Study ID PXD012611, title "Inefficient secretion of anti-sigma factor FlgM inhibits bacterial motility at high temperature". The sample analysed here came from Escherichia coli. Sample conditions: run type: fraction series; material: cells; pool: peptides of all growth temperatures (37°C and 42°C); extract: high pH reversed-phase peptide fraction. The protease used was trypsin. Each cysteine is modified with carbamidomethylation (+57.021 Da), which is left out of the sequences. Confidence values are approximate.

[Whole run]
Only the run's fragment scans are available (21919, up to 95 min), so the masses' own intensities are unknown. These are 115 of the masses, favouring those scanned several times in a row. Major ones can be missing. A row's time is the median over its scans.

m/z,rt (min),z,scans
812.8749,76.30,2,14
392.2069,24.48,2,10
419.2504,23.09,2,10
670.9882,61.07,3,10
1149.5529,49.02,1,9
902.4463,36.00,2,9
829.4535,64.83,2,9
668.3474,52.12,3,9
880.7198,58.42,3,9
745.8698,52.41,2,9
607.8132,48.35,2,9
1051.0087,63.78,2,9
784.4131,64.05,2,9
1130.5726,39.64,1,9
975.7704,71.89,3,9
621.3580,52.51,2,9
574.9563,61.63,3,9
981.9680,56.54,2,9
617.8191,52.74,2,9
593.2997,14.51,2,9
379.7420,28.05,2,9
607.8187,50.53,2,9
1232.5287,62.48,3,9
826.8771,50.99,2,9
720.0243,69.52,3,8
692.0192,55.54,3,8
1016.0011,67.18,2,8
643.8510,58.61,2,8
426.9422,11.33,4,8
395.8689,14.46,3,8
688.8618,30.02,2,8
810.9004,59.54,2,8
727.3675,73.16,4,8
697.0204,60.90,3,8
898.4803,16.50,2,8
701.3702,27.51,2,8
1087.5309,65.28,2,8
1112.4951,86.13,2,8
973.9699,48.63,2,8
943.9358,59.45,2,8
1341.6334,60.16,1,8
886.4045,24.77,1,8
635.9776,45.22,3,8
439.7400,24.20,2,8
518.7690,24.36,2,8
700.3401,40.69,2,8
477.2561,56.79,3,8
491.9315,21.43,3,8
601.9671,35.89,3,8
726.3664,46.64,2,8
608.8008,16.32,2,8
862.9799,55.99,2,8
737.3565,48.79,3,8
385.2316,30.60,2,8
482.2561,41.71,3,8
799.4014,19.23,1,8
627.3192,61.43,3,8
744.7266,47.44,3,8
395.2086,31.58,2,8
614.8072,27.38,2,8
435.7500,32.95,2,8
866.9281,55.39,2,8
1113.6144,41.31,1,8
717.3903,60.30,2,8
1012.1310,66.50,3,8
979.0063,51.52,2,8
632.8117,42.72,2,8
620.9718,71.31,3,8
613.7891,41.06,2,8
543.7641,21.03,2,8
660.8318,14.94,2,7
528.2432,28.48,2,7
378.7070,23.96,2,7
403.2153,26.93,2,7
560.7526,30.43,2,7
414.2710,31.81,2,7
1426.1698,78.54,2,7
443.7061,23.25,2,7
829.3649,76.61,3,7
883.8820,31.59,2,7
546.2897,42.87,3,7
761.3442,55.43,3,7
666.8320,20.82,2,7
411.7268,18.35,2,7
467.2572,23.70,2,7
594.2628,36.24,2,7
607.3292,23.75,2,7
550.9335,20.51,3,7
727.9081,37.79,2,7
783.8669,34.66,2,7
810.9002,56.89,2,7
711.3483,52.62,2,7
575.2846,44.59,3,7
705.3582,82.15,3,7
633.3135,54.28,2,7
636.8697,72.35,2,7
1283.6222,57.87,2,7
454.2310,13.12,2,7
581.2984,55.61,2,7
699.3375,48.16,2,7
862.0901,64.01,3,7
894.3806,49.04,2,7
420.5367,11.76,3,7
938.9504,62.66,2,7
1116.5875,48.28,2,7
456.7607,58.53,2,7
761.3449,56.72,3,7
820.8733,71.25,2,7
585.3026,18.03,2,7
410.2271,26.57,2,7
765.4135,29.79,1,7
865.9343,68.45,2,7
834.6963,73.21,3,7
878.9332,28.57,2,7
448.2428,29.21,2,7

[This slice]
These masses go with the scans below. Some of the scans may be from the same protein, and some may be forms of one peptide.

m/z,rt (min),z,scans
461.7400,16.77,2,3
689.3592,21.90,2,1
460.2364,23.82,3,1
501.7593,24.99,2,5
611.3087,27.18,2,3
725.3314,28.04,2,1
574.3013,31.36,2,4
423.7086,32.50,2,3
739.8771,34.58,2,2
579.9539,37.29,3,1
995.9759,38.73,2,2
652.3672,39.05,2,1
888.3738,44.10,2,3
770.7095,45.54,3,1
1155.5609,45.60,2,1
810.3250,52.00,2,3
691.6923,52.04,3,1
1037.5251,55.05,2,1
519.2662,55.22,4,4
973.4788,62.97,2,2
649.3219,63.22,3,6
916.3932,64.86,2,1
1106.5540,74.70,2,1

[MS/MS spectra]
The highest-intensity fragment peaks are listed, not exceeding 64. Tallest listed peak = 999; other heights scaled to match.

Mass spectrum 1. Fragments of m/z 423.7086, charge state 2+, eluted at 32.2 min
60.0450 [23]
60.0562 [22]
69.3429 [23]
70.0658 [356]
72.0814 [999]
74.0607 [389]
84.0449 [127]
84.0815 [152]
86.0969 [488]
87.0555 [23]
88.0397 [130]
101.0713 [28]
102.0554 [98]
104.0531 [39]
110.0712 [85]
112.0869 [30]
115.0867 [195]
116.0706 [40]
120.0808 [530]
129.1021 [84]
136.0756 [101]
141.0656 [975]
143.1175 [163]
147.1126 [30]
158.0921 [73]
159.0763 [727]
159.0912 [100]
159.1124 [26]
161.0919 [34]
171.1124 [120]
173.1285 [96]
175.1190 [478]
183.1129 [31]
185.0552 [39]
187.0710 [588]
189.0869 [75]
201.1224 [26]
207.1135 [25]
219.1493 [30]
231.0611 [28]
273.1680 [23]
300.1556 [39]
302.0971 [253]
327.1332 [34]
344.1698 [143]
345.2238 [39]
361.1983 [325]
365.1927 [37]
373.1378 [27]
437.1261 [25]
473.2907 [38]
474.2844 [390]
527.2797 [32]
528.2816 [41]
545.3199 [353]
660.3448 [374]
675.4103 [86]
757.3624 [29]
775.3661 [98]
Suggested sequence: ADDALWR
Certainty: 99%
Source protein: Aerobic glycerol-3-phosphate dehydrogenase (glpD, P13035)
What each peak is: 86.0969 imm(L/I), 88.0397 imm(D), 112.0869 imm(R-NH3), 158.0921 y1-NH3, 159.0763 a2, 159.0912 imm(W), 175.1190 y1, 187.0710 b2, 231.0611 int DD, 273.1680 y4++, 300.1556 int DAL, 302.0971 b3, 344.1698 y2-NH3, 361.1983 y2, 373.1378 b4, 474.2844 y3, 545.3199 y4, 660.3448 y5, 757.3624 y6-H2O, 775.3661 y6

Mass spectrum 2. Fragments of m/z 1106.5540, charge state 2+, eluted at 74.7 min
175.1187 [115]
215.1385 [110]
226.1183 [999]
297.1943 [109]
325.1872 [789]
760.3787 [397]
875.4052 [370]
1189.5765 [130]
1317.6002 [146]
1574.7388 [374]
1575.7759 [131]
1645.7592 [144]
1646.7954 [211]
Suggested sequence: EIPQVAGSLEEALN[+0.9840]ELDLDR
Certainty: 90%
Source protein: Glutamine synthetase (glnA, P0A9C7)
What each peak is: 175.1187 y1, 215.1385 a2, 226.1183 int PQ, 325.1872 int PQV, 760.3787 y6, 875.4052 y7, 1317.6002 y11, 1574.7388 y14, 1645.7592 y15

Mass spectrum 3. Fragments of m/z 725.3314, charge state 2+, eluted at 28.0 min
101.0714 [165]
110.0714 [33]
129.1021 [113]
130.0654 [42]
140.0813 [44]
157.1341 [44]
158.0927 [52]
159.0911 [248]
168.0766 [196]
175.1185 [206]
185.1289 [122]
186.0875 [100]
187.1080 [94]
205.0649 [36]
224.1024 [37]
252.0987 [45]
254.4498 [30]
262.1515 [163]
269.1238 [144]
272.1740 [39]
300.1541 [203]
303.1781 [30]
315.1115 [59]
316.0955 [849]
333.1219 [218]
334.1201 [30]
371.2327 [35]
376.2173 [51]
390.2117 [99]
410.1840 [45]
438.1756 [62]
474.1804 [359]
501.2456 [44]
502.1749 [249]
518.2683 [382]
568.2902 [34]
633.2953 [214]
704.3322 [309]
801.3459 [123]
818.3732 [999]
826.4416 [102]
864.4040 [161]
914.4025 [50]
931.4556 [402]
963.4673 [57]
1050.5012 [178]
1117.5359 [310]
Suggested sequence: QGM[+15.9949]WLNADQQSR
Certainty: 99%
Source protein: Aerobic glycerol-3-phosphate dehydrogenase (glpD, P13035)
What each peak is: 101.0714 a1, 158.0927 a2, 159.0911 imm(W), 168.0766 b2-H2O, 175.1185 y1, 186.0875 b2, 205.0649 int GM[+15.9949], 262.1515 y2, 269.1238 b3-CH4SO, 315.1115 b3-H2O, 316.0955 b3-NH3, 333.1219 b3, 334.1201 int M[+15.9949]W, 390.2117 y3, 501.2456 y4-NH3, 502.1749 b4-NH3, 518.2683 y4, 568.2902 b5-CH4SO, 633.2953 y5, 704.3322 y6, 801.3459 y7-NH3, 818.3732 y7, 931.4556 y8, 1117.5359 y9

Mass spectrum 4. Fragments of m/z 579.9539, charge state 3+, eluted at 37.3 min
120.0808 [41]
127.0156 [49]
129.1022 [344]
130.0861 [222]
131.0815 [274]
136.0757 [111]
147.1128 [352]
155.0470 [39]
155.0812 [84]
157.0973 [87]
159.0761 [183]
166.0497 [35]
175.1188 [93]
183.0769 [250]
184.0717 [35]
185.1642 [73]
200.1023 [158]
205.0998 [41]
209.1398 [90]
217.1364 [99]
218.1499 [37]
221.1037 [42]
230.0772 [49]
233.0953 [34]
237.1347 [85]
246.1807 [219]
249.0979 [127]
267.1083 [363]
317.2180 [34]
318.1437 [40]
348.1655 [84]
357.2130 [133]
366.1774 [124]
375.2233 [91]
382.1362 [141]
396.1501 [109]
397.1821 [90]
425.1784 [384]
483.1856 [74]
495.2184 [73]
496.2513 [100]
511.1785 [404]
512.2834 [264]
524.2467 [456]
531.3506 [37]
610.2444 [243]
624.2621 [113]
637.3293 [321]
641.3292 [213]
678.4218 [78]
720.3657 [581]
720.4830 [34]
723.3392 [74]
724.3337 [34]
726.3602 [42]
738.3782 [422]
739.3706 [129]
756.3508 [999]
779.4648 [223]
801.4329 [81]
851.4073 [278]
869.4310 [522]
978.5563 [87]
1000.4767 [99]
Suggested sequence: SAEHVLTMLN[+0.9840]EHEVK
Certainty: 99%
Source protein: Glutamine synthetase (glnA, P0A9C7)
What each peak is: 129.1022 y1-H2O, 130.0861 y1-NH3, 131.0815 a2, 147.1128 y1, 159.0761 b2, 205.0998 int TM-CO, 209.1398 int HV-CO, 233.0953 int TM, 237.1347 int HV, 246.1807 y2, 249.0979 int EH-H2O, 267.1083 int EH, 348.1655 int EHV-H2O, 357.2130 y3-H2O, 366.1774 int EHV, 375.2233 y3, 382.1362 int N[+0.9840]EH, 396.1501 int EHE, 397.1821 a4, 425.1784 b4, 495.2184 int LN[+0.9840]EH, 496.2513 a5, 511.1785 int N[+0.9840]EHE, 512.2834 y4, 524.2467 b5, 637.3293 b6, 641.3292 y5, 720.3657 b7-H2O, 738.3782 b7, 756.3508 y6, 851.4073 b8-H2O, 869.4310 precursor++, 1000.4767 y8

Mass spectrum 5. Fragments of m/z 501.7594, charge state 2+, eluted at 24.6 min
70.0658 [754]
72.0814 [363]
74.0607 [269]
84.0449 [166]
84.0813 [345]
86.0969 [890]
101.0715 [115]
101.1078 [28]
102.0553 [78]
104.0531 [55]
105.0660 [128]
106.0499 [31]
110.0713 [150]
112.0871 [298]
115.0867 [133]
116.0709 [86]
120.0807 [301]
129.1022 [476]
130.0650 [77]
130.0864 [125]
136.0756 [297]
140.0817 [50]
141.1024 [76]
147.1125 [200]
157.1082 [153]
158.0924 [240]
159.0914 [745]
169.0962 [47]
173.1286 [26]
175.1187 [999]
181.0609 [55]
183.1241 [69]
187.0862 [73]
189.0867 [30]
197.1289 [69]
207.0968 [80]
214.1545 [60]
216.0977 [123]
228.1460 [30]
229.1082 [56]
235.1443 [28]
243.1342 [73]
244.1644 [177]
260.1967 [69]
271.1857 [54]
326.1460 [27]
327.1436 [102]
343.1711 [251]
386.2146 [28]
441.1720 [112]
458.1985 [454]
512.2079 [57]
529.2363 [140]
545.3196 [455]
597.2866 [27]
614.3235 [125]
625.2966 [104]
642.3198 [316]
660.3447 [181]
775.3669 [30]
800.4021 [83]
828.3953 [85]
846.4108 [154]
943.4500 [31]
Against scan 1, the neutral mass is about 156.10 Da heavier. The peaks in common include that scan's y1, y4, y5 and y6. Moved by the same mass: that scan's b2 to 343.1711 (b3 here), b3 to 458.1985 (b4 here), b4 to 529.2363 (b5 here).
Suggested sequence: RADDALWR
Certainty: 99%
Source protein: Aerobic glycerol-3-phosphate dehydrogenase (glpD, P13035)
What each peak is: 86.0969 imm(L/I), 112.0871 imm(R-NH3), 157.1082 y1-H2O, 158.0924 y1-NH3, 159.0914 imm(W), 175.1187 y1, 228.1460 b2, 326.1460 b3-NH3, 343.1711 b3, 441.1720 b4-NH3, 458.1985 b4, 512.2079 b5-NH3, 529.2363 b5, 545.3196 y4, 614.3235 a6, 625.2966 b6-NH3, 642.3198 b6, 660.3447 y5, 775.3669 y6, 800.4021 a7, 828.3953 b7, 846.4108 y7

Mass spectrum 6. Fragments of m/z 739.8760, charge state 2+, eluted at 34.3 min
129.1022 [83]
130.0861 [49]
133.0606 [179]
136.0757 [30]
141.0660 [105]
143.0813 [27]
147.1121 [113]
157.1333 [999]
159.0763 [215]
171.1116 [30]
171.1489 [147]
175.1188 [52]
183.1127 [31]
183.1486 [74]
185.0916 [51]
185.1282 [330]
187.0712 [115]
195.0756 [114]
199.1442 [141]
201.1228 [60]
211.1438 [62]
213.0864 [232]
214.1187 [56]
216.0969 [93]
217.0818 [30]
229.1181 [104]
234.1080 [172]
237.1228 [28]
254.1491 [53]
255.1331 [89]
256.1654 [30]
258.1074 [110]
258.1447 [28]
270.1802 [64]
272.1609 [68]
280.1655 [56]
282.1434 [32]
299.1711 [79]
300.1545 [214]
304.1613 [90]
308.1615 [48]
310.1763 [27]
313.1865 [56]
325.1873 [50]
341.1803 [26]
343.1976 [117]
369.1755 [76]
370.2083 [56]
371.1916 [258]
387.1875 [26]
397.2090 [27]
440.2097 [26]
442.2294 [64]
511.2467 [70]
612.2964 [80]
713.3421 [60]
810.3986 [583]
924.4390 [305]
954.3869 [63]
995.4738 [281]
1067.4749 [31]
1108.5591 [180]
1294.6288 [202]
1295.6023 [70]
Suggested sequence: AIN[+0.9840]ALANPTTNSYK
Certainty: 98%
Source protein: Glutamine synthetase (glnA, P0A9C7)
What each peak is: 129.1022 y1-H2O, 130.0861 y1-NH3, 136.0757 imm(Y), 147.1121 y1, 157.1333 a2, 159.0763 int N[+0.9840]A-CO, 185.1282 b2, 187.0712 int N[+0.9840]A, 201.1228 int IN[+0.9840]-CO, 216.0969 int TN, 229.1181 int IN[+0.9840], 256.1654 int ALA, 272.1609 a3, 282.1434 b3-H2O, 299.1711 int LAN, 300.1545 b3, 310.1763 y2, 343.1976 a4, 370.2083 int ALAN, 371.1916 b4, 397.2090 y3, 511.2467 y4, 612.2964 y5, 713.3421 y6, 810.3986 y7, 924.4390 y8, 995.4738 y9, 1108.5591 y10, 1294.6288 y12

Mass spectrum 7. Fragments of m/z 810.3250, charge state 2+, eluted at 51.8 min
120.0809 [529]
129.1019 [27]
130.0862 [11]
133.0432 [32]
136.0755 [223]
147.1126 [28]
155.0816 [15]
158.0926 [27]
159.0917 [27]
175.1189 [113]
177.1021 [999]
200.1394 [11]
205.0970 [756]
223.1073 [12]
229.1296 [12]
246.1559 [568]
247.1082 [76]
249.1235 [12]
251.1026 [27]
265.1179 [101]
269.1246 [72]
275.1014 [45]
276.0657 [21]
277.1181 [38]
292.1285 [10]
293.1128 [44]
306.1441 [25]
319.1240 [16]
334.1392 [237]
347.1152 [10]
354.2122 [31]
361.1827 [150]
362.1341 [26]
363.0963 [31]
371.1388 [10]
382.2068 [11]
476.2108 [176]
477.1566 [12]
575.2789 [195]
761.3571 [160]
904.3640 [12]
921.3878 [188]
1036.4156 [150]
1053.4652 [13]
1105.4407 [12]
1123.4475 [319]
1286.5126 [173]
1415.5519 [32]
Suggested sequence: GFEYSDCWVDDAR
Certainty: 99%
Source protein: Aerobic glycerol-3-phosphate dehydrogenase (glpD, P13035)
What each peak is: 120.0809 imm(F), 133.0432 imm(C(cam)), 136.0755 imm(Y), 158.0926 y1-NH3, 159.0917 imm(W), 175.1189 y1, 177.1021 a2, 205.0970 b2, 223.1073 int YS-CO, 229.1296 y2-NH3, 246.1559 y2, 249.1235 int FE-CO, 251.1026 int YS, 265.1179 int EY-CO, 275.1014 int EY-H2O, 276.0657 int DC, 277.1181 int FE, 293.1128 int EY, 306.1441 a3, 319.1240 int CW-CO, 334.1392 b3, 347.1152 int CW, 361.1827 y3, 363.0963 int SDC, 476.2108 y4, 575.2789 y5, 761.3571 y6, 904.3640 y7-NH3, 921.3878 y7, 1036.4156 y8, 1105.4407 y9-H2O, 1123.4475 y9, 1286.5126 y10, 1415.5519 y11

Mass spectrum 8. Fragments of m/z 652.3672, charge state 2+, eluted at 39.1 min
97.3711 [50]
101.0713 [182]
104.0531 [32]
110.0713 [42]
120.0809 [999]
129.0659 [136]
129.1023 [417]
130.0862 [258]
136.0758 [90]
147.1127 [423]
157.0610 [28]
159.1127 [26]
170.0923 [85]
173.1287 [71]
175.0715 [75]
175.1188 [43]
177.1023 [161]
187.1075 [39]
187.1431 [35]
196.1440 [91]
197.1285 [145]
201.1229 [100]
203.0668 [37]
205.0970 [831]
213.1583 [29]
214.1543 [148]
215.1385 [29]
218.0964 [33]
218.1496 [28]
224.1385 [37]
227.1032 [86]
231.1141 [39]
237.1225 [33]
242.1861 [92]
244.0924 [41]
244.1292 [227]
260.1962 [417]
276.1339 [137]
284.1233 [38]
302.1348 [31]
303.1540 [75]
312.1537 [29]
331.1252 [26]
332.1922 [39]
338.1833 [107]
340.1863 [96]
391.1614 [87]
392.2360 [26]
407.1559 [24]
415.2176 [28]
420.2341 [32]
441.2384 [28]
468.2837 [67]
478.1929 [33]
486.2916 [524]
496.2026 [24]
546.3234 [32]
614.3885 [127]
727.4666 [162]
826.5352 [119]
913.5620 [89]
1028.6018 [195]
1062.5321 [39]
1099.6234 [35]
Suggested sequence: FGAN[+0.9840]SVLKPEIK
Certainty: 99%
Source protein: Aerobic glycerol-3-phosphate dehydrogenase (glpD, P13035)
What each peak is: 101.0713 int GA-CO, 120.0809 imm(F), 129.0659 int GA, 129.1023 y1-H2O, 130.0862 y1-NH3, 147.1127 y1, 159.1127 int SV-CO, 175.0715 int N[+0.9840]S-CO, 177.1023 a2, 187.1075 int SV, 203.0668 int N[+0.9840]S, 205.0970 b2, 213.1583 int VL, 227.1032 int PE, 242.1861 y2-H2O, 244.0924 int GAN[+0.9840], 260.1962 y2, 276.1339 b3, 284.1233 int N[+0.9840]SV-H2O, 302.1348 int N[+0.9840]SV, 331.1252 int GAN[+0.9840]S, 340.1863 int PEI, 391.1614 b4, 415.2176 int N[+0.9840]SVL, 468.2837 y4-H2O, 478.1929 b5, 486.2916 y4, 614.3885 y5, 727.4666 y6, 826.5352 y7, 913.5620 y8, 1028.6018 y9, 1099.6234 y10

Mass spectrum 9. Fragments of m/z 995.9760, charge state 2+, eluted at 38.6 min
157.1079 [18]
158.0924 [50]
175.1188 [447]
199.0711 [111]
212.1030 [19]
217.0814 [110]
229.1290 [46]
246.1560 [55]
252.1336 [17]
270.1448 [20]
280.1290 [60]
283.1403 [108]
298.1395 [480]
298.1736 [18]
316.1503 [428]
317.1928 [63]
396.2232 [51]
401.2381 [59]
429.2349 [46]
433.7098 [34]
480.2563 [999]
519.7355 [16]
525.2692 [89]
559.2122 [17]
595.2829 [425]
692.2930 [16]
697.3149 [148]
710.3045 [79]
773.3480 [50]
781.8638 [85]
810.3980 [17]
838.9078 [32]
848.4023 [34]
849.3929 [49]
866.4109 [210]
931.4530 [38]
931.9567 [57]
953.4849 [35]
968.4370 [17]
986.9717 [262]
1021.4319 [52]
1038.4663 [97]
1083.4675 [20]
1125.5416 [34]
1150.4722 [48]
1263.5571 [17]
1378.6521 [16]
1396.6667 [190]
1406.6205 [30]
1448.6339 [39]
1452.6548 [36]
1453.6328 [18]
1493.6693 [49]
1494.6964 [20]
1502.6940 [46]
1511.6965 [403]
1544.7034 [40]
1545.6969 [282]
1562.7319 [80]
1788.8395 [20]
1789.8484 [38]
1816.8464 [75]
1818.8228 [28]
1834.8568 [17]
Suggested sequence: ESVLPGGAIEGDRDDYAAR
Certainty: 99%
Source protein: Aerobic glycerol-3-phosphate dehydrogenase (glpD, P13035)
What each peak is: 157.1079 y1-H2O, 158.0924 y1-NH3, 175.1188 y1, 199.0711 b2-H2O, 212.1030 int PGG, 217.0814 b2, 229.1290 y2-NH3, 246.1560 y2, 283.1403 int PGGA, 298.1395 b3-H2O, 316.1503 b3, 317.1928 y3, 396.2232 int PGGAI, 401.2381 a4, 429.2349 b4, 480.2563 y4, 519.7355 y9++, 525.2692 int PGGAIE, 595.2829 y5, 692.2930 y6-H2O, 710.3045 y6, 773.3480 y15-NH3++, 781.8638 y15++, 848.4023 y7-H2O, 849.3929 y7-NH3, 866.4109 y7, 931.4530 y18++, 931.9567 y18++ isotope, 953.4849 b10, 986.9717 precursor-H2O++, 1021.4319 y9-NH3, 1038.4663 y9, 1125.5416 b12, 1150.4722 y10-NH3, 1263.5571 y11-NH3, 1378.6521 b14-H2O, 1396.6667 b14, 1448.6339 y14-NH3, 1511.6965 b15, 1544.7034 y15-H2O, 1545.6969 y15-NH3, 1562.7319 y15, 1788.8395 a18, 1789.8484 a18 isotope, 1816.8464 b18

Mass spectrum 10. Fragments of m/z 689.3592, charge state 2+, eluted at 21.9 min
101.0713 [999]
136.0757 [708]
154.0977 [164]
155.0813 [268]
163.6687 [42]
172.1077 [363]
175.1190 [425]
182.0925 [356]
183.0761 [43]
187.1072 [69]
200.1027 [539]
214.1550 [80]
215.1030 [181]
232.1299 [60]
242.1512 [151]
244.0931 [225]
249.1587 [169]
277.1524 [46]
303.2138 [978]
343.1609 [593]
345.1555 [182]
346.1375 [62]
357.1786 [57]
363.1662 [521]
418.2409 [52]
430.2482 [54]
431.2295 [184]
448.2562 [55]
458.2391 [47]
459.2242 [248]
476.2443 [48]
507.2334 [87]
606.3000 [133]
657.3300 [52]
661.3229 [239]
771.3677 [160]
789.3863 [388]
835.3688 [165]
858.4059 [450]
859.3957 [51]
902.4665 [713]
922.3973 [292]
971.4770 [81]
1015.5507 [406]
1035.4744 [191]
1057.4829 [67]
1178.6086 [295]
Suggested sequence: QAYILQNEDKR
Certainty: 99%
Source protein: Aerobic glycerol-3-phosphate dehydrogenase (glpD, P13035)
What each peak is: 101.0713 a1, 136.0757 imm(Y), 172.1077 a2, 175.1190 y1, 182.0925 b2-H2O, 183.0761 b2-NH3, 200.1027 b2, 214.1550 int LQ-CO, 242.1512 int LQ, 244.0931 int NE, 249.1587 int YI-CO, 277.1524 int YI, 303.2138 y2, 345.1555 b3-H2O, 346.1375 b3-NH3, 363.1662 b3, 418.2409 y3, 448.2562 a4, 458.2391 b4-H2O, 459.2242 b4-NH3, 476.2443 b4, 661.3229 y5, 771.3677 y6-H2O, 789.3863 y6, 902.4665 y7, 1015.5507 y8, 1057.4829 b9-H2O, 1178.6086 y9
Likely also present: VDQLSNDVNAM[+15.9949]R, charge 2, m/z 689.32; its peaks: 215.1030 b2, 343.1609 b3, 507.2334 y4, 606.3000 y5, 835.3688 y7, 922.3973 y8

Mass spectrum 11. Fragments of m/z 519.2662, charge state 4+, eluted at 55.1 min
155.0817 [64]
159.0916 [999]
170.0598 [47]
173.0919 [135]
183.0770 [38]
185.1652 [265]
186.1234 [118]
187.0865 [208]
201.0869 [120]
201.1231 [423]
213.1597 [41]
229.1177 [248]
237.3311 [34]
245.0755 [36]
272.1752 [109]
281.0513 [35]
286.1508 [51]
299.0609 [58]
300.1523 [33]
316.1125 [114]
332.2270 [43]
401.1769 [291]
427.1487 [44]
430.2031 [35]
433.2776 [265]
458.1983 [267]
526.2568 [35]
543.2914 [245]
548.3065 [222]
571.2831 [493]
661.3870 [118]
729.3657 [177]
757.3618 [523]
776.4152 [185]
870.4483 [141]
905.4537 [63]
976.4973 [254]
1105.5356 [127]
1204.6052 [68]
Suggested sequence: REN[+0.9840]GLWIVEAEDIDTGKK
Certainty: 99%
Source protein: Aerobic glycerol-3-phosphate dehydrogenase (glpD, P13035)
What each peak is: 159.0916 imm(W), 173.0919 int EA-CO, 183.0770 int EA-H2O, 185.1652 int IV-CO, 186.1234 int GK, 201.0869 int EA, 201.1231 int VE-CO, 213.1597 int IV, 229.1177 int VE, 245.0755 int EN[+0.9840], 286.1508 b2, 316.1125 int AED, 332.2270 y3, 401.1769 b3, 430.2031 a4, 433.2776 y4, 458.1983 b4, 543.2914 a5, 548.3065 y5, 571.2831 b5, 661.3870 y6, 729.3657 a6, 757.3618 b6, 776.4152 y7, 870.4483 b7, 905.4537 y8, 976.4973 y9, 1105.5356 y10, 1204.6052 y11

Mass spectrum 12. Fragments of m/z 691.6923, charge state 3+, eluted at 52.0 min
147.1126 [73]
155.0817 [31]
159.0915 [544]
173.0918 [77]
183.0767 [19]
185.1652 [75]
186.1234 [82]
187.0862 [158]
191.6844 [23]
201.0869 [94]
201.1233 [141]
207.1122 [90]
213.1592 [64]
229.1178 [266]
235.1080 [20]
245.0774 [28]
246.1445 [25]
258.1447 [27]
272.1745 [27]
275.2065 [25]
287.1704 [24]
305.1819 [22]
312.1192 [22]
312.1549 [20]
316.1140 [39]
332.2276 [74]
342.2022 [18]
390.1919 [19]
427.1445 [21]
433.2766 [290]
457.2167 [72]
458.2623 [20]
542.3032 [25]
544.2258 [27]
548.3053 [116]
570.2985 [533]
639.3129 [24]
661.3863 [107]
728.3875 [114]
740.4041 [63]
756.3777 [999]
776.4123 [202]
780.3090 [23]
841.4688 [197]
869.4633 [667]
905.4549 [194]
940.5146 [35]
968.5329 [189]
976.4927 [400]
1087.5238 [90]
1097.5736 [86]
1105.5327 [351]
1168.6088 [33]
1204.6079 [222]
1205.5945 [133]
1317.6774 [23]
Against scan 11, the neutral mass is about 0.98 Da lighter. The peaks in common include scan 11's y4, y5, y6, y7, y8, y9, y10 and y11. Moved by the same mass: that scan's b4 to 457.2167, b5 to 570.2985, b6 to 756.3777, b7 to 869.4633.
Suggested sequence: RENGLWIVEAEDIDTGKK
Certainty: 99%
Source protein: Aerobic glycerol-3-phosphate dehydrogenase (glpD, P13035)
What each peak is: 147.1126 y1, 159.0915 imm(W), 173.0918 int EA-CO, 183.0767 int EA-H2O, 185.1652 int IV-CO, 186.1234 int GK, 201.0869 int EA, 201.1233 int VE-CO, 213.1592 int IV, 229.1178 int VE, 245.0774 int ED, 275.2065 y2, 287.1704 int TGK, 316.1140 int AED, 332.2276 y3, 342.2022 int IVE, 433.2766 y4, 457.2167 b4, 542.3032 a5, 548.3053 y5, 570.2985 b5, 661.3863 y6, 728.3875 a6, 756.3777 b6, 776.4123 y7, 841.4688 a7, 869.4633 b7, 905.4549 y8, 968.5329 b8, 976.4927 y9, 1087.5238 y10-H2O, 1097.5736 b9, 1105.5327 y10, 1168.6088 b10, 1204.6079 y11, 1317.6774 y12

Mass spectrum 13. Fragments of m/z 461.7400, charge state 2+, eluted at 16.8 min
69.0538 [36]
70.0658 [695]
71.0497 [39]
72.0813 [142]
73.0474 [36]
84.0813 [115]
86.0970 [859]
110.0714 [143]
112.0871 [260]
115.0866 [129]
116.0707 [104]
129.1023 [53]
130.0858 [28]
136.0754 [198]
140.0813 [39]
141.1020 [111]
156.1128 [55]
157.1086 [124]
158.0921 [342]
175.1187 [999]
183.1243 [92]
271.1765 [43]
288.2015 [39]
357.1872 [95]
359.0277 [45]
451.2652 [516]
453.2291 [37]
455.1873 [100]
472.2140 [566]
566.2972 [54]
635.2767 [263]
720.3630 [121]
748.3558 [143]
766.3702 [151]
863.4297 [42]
Suggested sequence: RAEDYLR
Certainty: 99%
Source protein: Glutamine synthetase (glnA, P0A9C7)
What each peak is: 86.0970 imm(L/I), 112.0871 imm(R-NH3), 136.0754 imm(Y), 157.1086 y1-H2O, 158.0921 y1-NH3, 175.1187 y1, 271.1765 y2-NH3, 288.2015 y2, 357.1872 b3, 451.2652 y3, 453.2291 precursor-NH3++, 455.1873 b4-NH3, 472.2140 b4, 566.2972 y4, 635.2767 b5, 720.3630 a6, 748.3558 b6, 766.3702 y6

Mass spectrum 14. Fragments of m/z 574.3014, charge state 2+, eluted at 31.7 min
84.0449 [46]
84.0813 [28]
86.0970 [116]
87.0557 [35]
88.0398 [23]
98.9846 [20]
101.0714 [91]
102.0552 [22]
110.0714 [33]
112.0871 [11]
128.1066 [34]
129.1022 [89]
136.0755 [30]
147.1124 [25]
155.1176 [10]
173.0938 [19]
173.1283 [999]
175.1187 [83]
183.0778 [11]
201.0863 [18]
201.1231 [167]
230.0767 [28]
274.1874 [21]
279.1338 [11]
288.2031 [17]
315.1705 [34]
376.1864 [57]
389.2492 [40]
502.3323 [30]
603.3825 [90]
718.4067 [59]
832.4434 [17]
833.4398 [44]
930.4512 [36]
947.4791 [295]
Suggested sequence: unassigned

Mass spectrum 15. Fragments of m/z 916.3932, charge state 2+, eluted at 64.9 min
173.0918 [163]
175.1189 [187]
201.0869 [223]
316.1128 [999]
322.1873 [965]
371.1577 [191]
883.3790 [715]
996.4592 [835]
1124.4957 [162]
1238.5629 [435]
Suggested sequence: AEDMFNQLTDETDFR
Certainty: 99%
Source protein: Lipopolysaccharide assembly protein B (lapB, P0AB60)
What each peak is: 173.0918 a2, 175.1189 y1, 201.0869 b2, 316.1128 b3, 322.1873 y2, 883.3790 y7, 996.4592 y8, 1238.5629 y10

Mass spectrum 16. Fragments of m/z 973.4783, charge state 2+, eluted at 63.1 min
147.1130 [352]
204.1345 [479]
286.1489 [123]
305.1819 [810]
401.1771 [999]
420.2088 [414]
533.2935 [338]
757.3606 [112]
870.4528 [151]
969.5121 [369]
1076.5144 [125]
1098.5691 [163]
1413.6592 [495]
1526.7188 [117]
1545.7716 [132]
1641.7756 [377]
Against scan 11, the neutral mass is about 128.09 Da lighter. The peaks in common include scan 11's b2, b3, b6 and b7. Shifted by that mass: scan 11's y3 to 204.1345 (y2 here), y4 to 305.1819 (y3 here), y5 to 420.2088 (y4 here), y6 to 533.2935 (y5 here), y11 to 1076.5144 (y10 here).
Suggested sequence: REN[+0.9840]GLWIVEAEDIDTGK
Certainty: 98%
Source protein: Aerobic glycerol-3-phosphate dehydrogenase (glpD, P13035)
What each peak is: 147.1130 y1, 204.1345 y2, 286.1489 b2, 305.1819 y3, 401.1771 b3, 420.2088 y4, 533.2935 y5, 757.3606 b6, 870.4528 b7, 969.5121 b8, 1076.5144 y10, 1098.5691 b9, 1413.6592 b12, 1545.7716 y14, 1641.7756 b14

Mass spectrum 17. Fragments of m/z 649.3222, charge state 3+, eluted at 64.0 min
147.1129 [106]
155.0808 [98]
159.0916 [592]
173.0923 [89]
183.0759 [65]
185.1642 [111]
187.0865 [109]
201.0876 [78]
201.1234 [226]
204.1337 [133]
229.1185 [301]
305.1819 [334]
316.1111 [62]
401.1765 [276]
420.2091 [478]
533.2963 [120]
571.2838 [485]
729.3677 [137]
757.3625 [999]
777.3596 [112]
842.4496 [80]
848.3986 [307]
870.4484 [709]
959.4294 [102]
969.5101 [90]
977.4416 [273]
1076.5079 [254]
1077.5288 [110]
Same neutral mass as scan 16, at another charge. The peaks in common include that scan's b7, b8, y1, y2, y3, y4, y5 and y10.
Suggested sequence: REN[+0.9840]GLWIVEAEDIDTGK
Certainty: 98%
Source protein: Aerobic glycerol-3-phosphate dehydrogenase (glpD, P13035)
What each peak is: 147.1129 y1, 159.0916 imm(W), 173.0923 int EA-CO, 183.0759 int EA-H2O, 201.0876 int EA, 201.1234 int VE-CO, 204.1337 y2, 229.1185 int VE, 305.1819 y3, 316.1111 int AED, 401.1765 b3, 420.2091 y4, 533.2963 y5, 571.2838 b5, 729.3677 a6, 757.3625 b6, 777.3596 y7, 842.4496 a7, 848.3986 y8, 870.4484 b7, 959.4294 y9-H2O, 969.5101 b8, 977.4416 y9, 1076.5079 y10

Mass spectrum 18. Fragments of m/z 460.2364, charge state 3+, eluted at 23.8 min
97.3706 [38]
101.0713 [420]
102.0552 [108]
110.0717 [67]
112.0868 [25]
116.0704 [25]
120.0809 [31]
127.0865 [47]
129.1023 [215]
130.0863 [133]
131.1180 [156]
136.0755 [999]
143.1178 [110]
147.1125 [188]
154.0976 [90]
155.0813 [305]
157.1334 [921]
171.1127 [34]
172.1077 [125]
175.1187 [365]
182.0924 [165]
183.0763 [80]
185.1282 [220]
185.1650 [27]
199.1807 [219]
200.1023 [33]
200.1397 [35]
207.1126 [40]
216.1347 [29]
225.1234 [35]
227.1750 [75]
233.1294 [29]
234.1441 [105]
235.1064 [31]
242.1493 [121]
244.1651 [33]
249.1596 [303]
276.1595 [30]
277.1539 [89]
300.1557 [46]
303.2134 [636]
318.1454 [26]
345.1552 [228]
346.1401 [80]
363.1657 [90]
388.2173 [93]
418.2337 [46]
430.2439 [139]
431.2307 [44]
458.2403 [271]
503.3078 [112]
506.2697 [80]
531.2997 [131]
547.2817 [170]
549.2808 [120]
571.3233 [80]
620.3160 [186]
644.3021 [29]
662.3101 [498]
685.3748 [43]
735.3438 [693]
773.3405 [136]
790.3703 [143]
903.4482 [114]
Compared with scan 10, the neutral mass is about 0.98 Da heavier. Recurring here: that scan's b2, b3, y1 and y2. Moved by the same mass: that scan's y5 to 662.3101, y6 to 790.3703, y7 to 903.4482.
Suggested sequence: QAYILQN[+0.9840]EDKR
Certainty: 99%
Source protein: Aerobic glycerol-3-phosphate dehydrogenase (glpD, P13035)
What each peak is: 101.0713 a1, 102.0552 imm(E), 112.0868 imm(R-NH3), 136.0755 imm(Y), 172.1077 a2, 175.1187 y1, 182.0924 b2-H2O, 183.0763 b2-NH3, 199.1807 int IL-CO, 200.1023 b2, 207.1126 int AY-CO, 227.1750 int IL, 235.1064 int AY, 242.1493 int LQ, 249.1596 int YI-CO, 277.1539 int YI, 303.2134 y2, 345.1552 b3-H2O, 346.1401 b3-NH3, 363.1657 b3, 458.2403 b4-H2O, 547.2817 y4, 571.3233 b5-H2O, 644.3021 y5-H2O, 662.3101 y5, 773.3405 y6-NH3, 790.3703 y6, 903.4482 y7

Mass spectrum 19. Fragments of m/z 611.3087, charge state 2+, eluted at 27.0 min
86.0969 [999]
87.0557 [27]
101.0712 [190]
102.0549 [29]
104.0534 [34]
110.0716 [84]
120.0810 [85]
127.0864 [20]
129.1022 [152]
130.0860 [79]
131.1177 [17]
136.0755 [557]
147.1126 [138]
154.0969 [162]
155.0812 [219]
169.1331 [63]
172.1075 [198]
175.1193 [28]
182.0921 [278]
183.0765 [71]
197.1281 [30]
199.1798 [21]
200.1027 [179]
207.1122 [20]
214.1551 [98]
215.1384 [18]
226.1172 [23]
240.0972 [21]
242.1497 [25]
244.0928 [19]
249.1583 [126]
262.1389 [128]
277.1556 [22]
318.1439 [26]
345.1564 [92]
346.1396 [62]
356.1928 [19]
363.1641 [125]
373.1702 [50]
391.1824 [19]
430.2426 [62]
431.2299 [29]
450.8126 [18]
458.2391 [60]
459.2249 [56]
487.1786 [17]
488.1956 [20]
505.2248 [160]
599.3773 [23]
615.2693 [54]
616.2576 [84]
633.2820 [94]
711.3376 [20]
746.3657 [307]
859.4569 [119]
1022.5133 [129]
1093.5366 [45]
Relative to scan 10, the neutral mass is about 156.10 Da lighter. Shared peaks include that scan's b2 and b3. Shifted by that mass: scan 10's y2 to 147.1126 (y1 here), y3 to 262.1389 (y2 here), y5 to 505.2248 (y4 here), y6 to 633.2820 (y5 here), y7 to 746.3657 (y6 here).
Suggested sequence: QAYILQNEDK
Certainty: 99%
Source protein: Aerobic glycerol-3-phosphate dehydrogenase (glpD, P13035)
What each peak is: 86.0969 imm(L/I), 87.0557 imm(N), 101.0712 a1, 102.0549 imm(E), 129.1022 y1-H2O, 130.0860 y1-NH3, 136.0755 imm(Y), 147.1126 y1, 172.1075 a2, 182.0921 b2-H2O, 183.0765 b2-NH3, 200.1027 b2, 214.1551 int LQ-CO, 242.1497 int LQ, 244.0928 int NE, 249.1583 int YI-CO, 262.1389 y2, 277.1556 int YI, 345.1564 b3-H2O, 346.1396 b3-NH3, 356.1928 int LQN, 363.1641 b3, 373.1702 y3-H2O, 391.1824 y3, 458.2391 b4-H2O, 459.2249 b4-NH3, 487.1786 int QNED, 488.1956 y4-NH3, 505.2248 y4, 615.2693 y5-H2O, 616.2576 y5-NH3, 633.2820 y5, 746.3657 y6, 859.4569 y7, 1022.5133 y8

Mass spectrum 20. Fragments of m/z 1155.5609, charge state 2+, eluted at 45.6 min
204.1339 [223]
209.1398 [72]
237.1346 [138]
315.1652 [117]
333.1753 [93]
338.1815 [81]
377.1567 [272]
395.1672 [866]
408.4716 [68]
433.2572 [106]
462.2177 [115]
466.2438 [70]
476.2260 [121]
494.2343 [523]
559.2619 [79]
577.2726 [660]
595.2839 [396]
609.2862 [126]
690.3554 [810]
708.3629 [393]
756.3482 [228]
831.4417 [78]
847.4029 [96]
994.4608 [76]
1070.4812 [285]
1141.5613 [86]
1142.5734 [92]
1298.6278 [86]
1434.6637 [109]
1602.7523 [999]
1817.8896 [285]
Suggested sequence: EQHVTIPAHQVNAEFFEEGK
Certainty: 99%
Source protein: Glutamine synthetase (glnA, P0A9C7)
What each peak is: 204.1339 y2, 209.1398 int HV-CO, 237.1346 int HV, 315.1652 y3-H2O, 333.1753 y3, 338.1815 int HVT, 377.1567 b3-H2O, 395.1672 b3, 462.2177 y4, 476.2260 b4-H2O, 494.2343 b4, 577.2726 b5-H2O, 595.2839 b5, 609.2862 y5, 690.3554 b6-H2O, 708.3629 b6, 756.3482 y6, 1070.4812 y9, 1141.5613 b10, 1142.5734 b10 isotope, 1434.6637 y12, 1602.7523 y14

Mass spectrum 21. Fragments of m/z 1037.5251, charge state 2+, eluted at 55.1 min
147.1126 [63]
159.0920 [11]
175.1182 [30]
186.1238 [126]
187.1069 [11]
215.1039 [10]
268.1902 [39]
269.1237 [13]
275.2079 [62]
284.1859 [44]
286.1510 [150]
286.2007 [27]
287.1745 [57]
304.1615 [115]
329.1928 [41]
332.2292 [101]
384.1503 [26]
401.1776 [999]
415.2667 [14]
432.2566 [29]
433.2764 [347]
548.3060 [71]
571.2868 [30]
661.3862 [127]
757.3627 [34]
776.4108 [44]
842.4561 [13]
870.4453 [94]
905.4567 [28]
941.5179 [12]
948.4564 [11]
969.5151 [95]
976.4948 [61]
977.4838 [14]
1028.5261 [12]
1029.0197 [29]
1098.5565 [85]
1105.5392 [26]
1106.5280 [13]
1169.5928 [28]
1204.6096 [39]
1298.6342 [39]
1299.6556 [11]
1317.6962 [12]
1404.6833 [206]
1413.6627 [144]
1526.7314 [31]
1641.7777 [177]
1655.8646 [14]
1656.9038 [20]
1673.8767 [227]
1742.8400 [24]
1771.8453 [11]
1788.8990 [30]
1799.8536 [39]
Same neutral mass as scan 11, in a different charge state and at about the same time. Shared peaks include that scan's y4, y5, y6, y7, y8, y9, y10 and y11.
Suggested sequence: REN[+0.9840]GLWIVEAEDIDTGKK
Certainty: 99%
Source protein: Aerobic glycerol-3-phosphate dehydrogenase (glpD, P13035)
What each peak is: 147.1126 y1, 159.0920 imm(W), 186.1238 int GK, 269.1237 b2-NH3, 275.2079 y2, 286.1510 b2, 332.2292 y3, 384.1503 b3-NH3, 401.1776 b3, 415.2667 y4-H2O, 433.2764 y4, 548.3060 y5, 571.2868 b5, 661.3862 y6, 757.3627 b6, 776.4108 y7, 842.4561 a7, 870.4453 b7, 905.4567 y8, 941.5179 a8, 969.5151 b8, 976.4948 y9, 1028.5261 precursor-H2O++, 1029.0197 precursor-NH3++, 1098.5565 b9, 1105.5392 y10, 1169.5928 b10, 1204.6096 y11, 1298.6342 b11, 1317.6962 y12, 1413.6627 b12, 1641.7777 b14, 1655.8646 y15-H2O, 1673.8767 y15, 1742.8400 b15, 1771.8453 a16, 1788.8990 y16, 1799.8536 b16

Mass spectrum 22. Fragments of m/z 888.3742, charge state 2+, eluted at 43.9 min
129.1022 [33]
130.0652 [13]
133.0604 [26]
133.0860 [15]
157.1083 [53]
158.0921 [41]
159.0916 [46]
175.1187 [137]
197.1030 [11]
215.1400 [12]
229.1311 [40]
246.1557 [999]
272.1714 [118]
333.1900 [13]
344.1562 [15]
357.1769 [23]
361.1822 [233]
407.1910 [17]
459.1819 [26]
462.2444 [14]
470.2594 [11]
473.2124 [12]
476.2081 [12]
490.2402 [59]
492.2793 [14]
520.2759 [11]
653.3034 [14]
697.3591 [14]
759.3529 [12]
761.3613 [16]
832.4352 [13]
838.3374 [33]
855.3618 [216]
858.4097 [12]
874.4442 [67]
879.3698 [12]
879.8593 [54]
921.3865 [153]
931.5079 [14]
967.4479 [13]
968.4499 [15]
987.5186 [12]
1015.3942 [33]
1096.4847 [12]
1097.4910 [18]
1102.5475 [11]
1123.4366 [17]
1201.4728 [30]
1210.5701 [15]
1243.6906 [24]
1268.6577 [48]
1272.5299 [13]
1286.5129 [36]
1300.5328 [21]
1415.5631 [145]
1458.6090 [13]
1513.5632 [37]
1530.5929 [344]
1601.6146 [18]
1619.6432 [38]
Relative to scan 7, this peptide measures about 156.10 Da heavier. Shared peaks include scan 7's y1, y2, y3, y4, y6, y7, y9 and y10. Shifted by that mass: that scan's b3 to 490.2402 (b4 here).
Suggested sequence: RGFEYSDCWVDDAR
Certainty: 99%
Source protein: Aerobic glycerol-3-phosphate dehydrogenase (glpD, P13035)
What each peak is: 157.1083 y1-H2O, 158.0921 y1-NH3, 159.0916 imm(W), 175.1187 y1, 197.1030 b2-NH3, 229.1311 y2-NH3, 246.1557 y2, 344.1562 y3-NH3, 361.1822 y3, 459.1819 y4-NH3, 462.2444 a4, 473.2124 b4-NH3, 476.2081 y4, 490.2402 b4, 653.3034 b5, 761.3613 y6, 838.3374 b7-NH3, 855.3618 b7, 879.3698 precursor-H2O++, 879.8593 precursor-NH3++, 921.3865 y7, 1015.3942 b8, 1123.4366 y9, 1201.4728 b9, 1286.5129 y10, 1300.5328 b10, 1415.5631 b11, 1513.5632 b12-NH3, 1530.5929 b12, 1619.6432 y13

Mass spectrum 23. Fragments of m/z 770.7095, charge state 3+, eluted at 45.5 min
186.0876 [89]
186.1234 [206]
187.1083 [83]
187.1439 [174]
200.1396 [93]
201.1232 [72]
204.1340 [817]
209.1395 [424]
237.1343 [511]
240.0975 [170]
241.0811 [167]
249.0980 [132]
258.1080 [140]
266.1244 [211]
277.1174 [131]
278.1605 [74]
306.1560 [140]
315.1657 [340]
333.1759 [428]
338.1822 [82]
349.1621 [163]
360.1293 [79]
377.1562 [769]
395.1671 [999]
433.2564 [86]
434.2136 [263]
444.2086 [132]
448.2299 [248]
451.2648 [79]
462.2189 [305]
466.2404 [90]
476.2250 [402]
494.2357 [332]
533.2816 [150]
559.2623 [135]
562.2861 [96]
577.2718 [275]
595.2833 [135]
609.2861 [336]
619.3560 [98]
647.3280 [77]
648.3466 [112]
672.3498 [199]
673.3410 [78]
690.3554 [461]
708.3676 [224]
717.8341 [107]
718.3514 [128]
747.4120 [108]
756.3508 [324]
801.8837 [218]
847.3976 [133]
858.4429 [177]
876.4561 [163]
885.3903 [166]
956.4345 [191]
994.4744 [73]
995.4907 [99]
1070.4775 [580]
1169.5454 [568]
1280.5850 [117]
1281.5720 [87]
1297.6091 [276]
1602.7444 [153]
The same neutral mass as scan 20, in a different charge state and at about the same time. Shared peaks include that scan's b6, y2, y3, y4, y5, y6, y9 and y14.
Suggested sequence: EQHVTIPAHQVNAEFFEEGK
Certainty: 99%
Source protein: Glutamine synthetase (glnA, P0A9C7)
What each peak is: 186.0876 int NA, 186.1234 y2-H2O, 187.1083 y2-NH3, 201.1232 int VT, 204.1340 y2, 209.1395 int HV-CO, 237.1343 int HV, 240.0975 b2-H2O, 241.0811 b2-NH3, 258.1080 b2, 266.1244 int QH, 277.1174 int EF, 306.1560 int PAH, 315.1657 y3-H2O, 333.1759 y3, 338.1822 int HVT, 377.1562 b3-H2O, 395.1671 b3, 434.2136 int PAHQ, 444.2086 y4-H2O, 451.2648 int HVTI, 462.2189 y4, 466.2404 a4, 476.2250 b4-H2O, 494.2357 b4, 533.2816 int PAHQV, 562.2861 b10-H2O++, 577.2718 b5-H2O, 595.2833 b5, 609.2861 y5, 647.3280 int PAHQVN, 690.3554 b6-H2O, 708.3676 b6, 717.8341 y12++, 756.3508 y6, 801.8837 y14++, 858.4429 b8-H2O, 876.4561 b8, 885.3903 y7, 956.4345 y8, 1070.4775 y9, 1169.5454 y10, 1280.5850 y11-NH3, 1297.6091 y11, 1602.7444 y14

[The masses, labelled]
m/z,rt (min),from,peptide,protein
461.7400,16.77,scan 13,RAEDYLR,glnA
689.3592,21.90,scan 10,QAYILQNEDKR,glpD
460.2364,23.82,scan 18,QAYILQN[+0.9840]EDKR,glpD
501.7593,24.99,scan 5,RADDALWR,glpD
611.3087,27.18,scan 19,QAYILQNEDK,glpD
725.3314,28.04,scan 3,QGM[+15.9949]WLNADQQSR,glpD
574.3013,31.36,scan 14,unlabelled,-
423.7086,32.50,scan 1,ADDALWR,glpD
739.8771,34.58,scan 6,AIN[+0.9840]ALANPTTNSYK,glnA
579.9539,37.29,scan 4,SAEHVLTMLN[+0.9840]EHEVK,glnA
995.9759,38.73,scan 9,ESVLPGGAIEGDRDDYAAR,glpD
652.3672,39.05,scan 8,FGAN[+0.9840]SVLKPEIK,glpD
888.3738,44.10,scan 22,RGFEYSDCWVDDAR,glpD
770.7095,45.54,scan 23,EQHVTIPAHQVNAEFFEEGK,glnA
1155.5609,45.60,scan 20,EQHVTIPAHQVNAEFFEEGK,glnA
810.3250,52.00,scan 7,GFEYSDCWVDDAR,glpD
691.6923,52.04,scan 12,RENGLWIVEAEDIDTGKK,glpD
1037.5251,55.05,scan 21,REN[+0.9840]GLWIVEAEDIDTGKK,glpD
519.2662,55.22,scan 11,REN[+0.9840]GLWIVEAEDIDTGKK,glpD
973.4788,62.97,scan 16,REN[+0.9840]GLWIVEAEDIDTGK,glpD
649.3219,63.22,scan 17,REN[+0.9840]GLWIVEAEDIDTGK,glpD
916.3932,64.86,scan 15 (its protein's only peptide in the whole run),AEDMFNQLTDETDFR,lapB (rests on one peptide)
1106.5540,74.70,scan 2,EIPQVAGSLEEALN[+0.9840]ELDLDR,glnA

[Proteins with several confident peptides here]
- Scans 1, 3, 5, 7, 8, 9, 10, 11, 12, 16, 17, 18, 19, 21 and 22: 11 peptides of Aerobic glycerol-3-phosphate dehydrogenase (glpD, P13035). These scans cover residues 125-150, 177-194, 244-254, 383-401, 462-469 and 473-484 of its 501 residues.
- Scans 2, 4, 6, 13, 20 and 23: 5 peptides of Glutamine synthetase (glnA, P0A9C7). These scans cover residues 2-16, 29-48, 111-117, 308-321 and 407-426 of its 469 residues.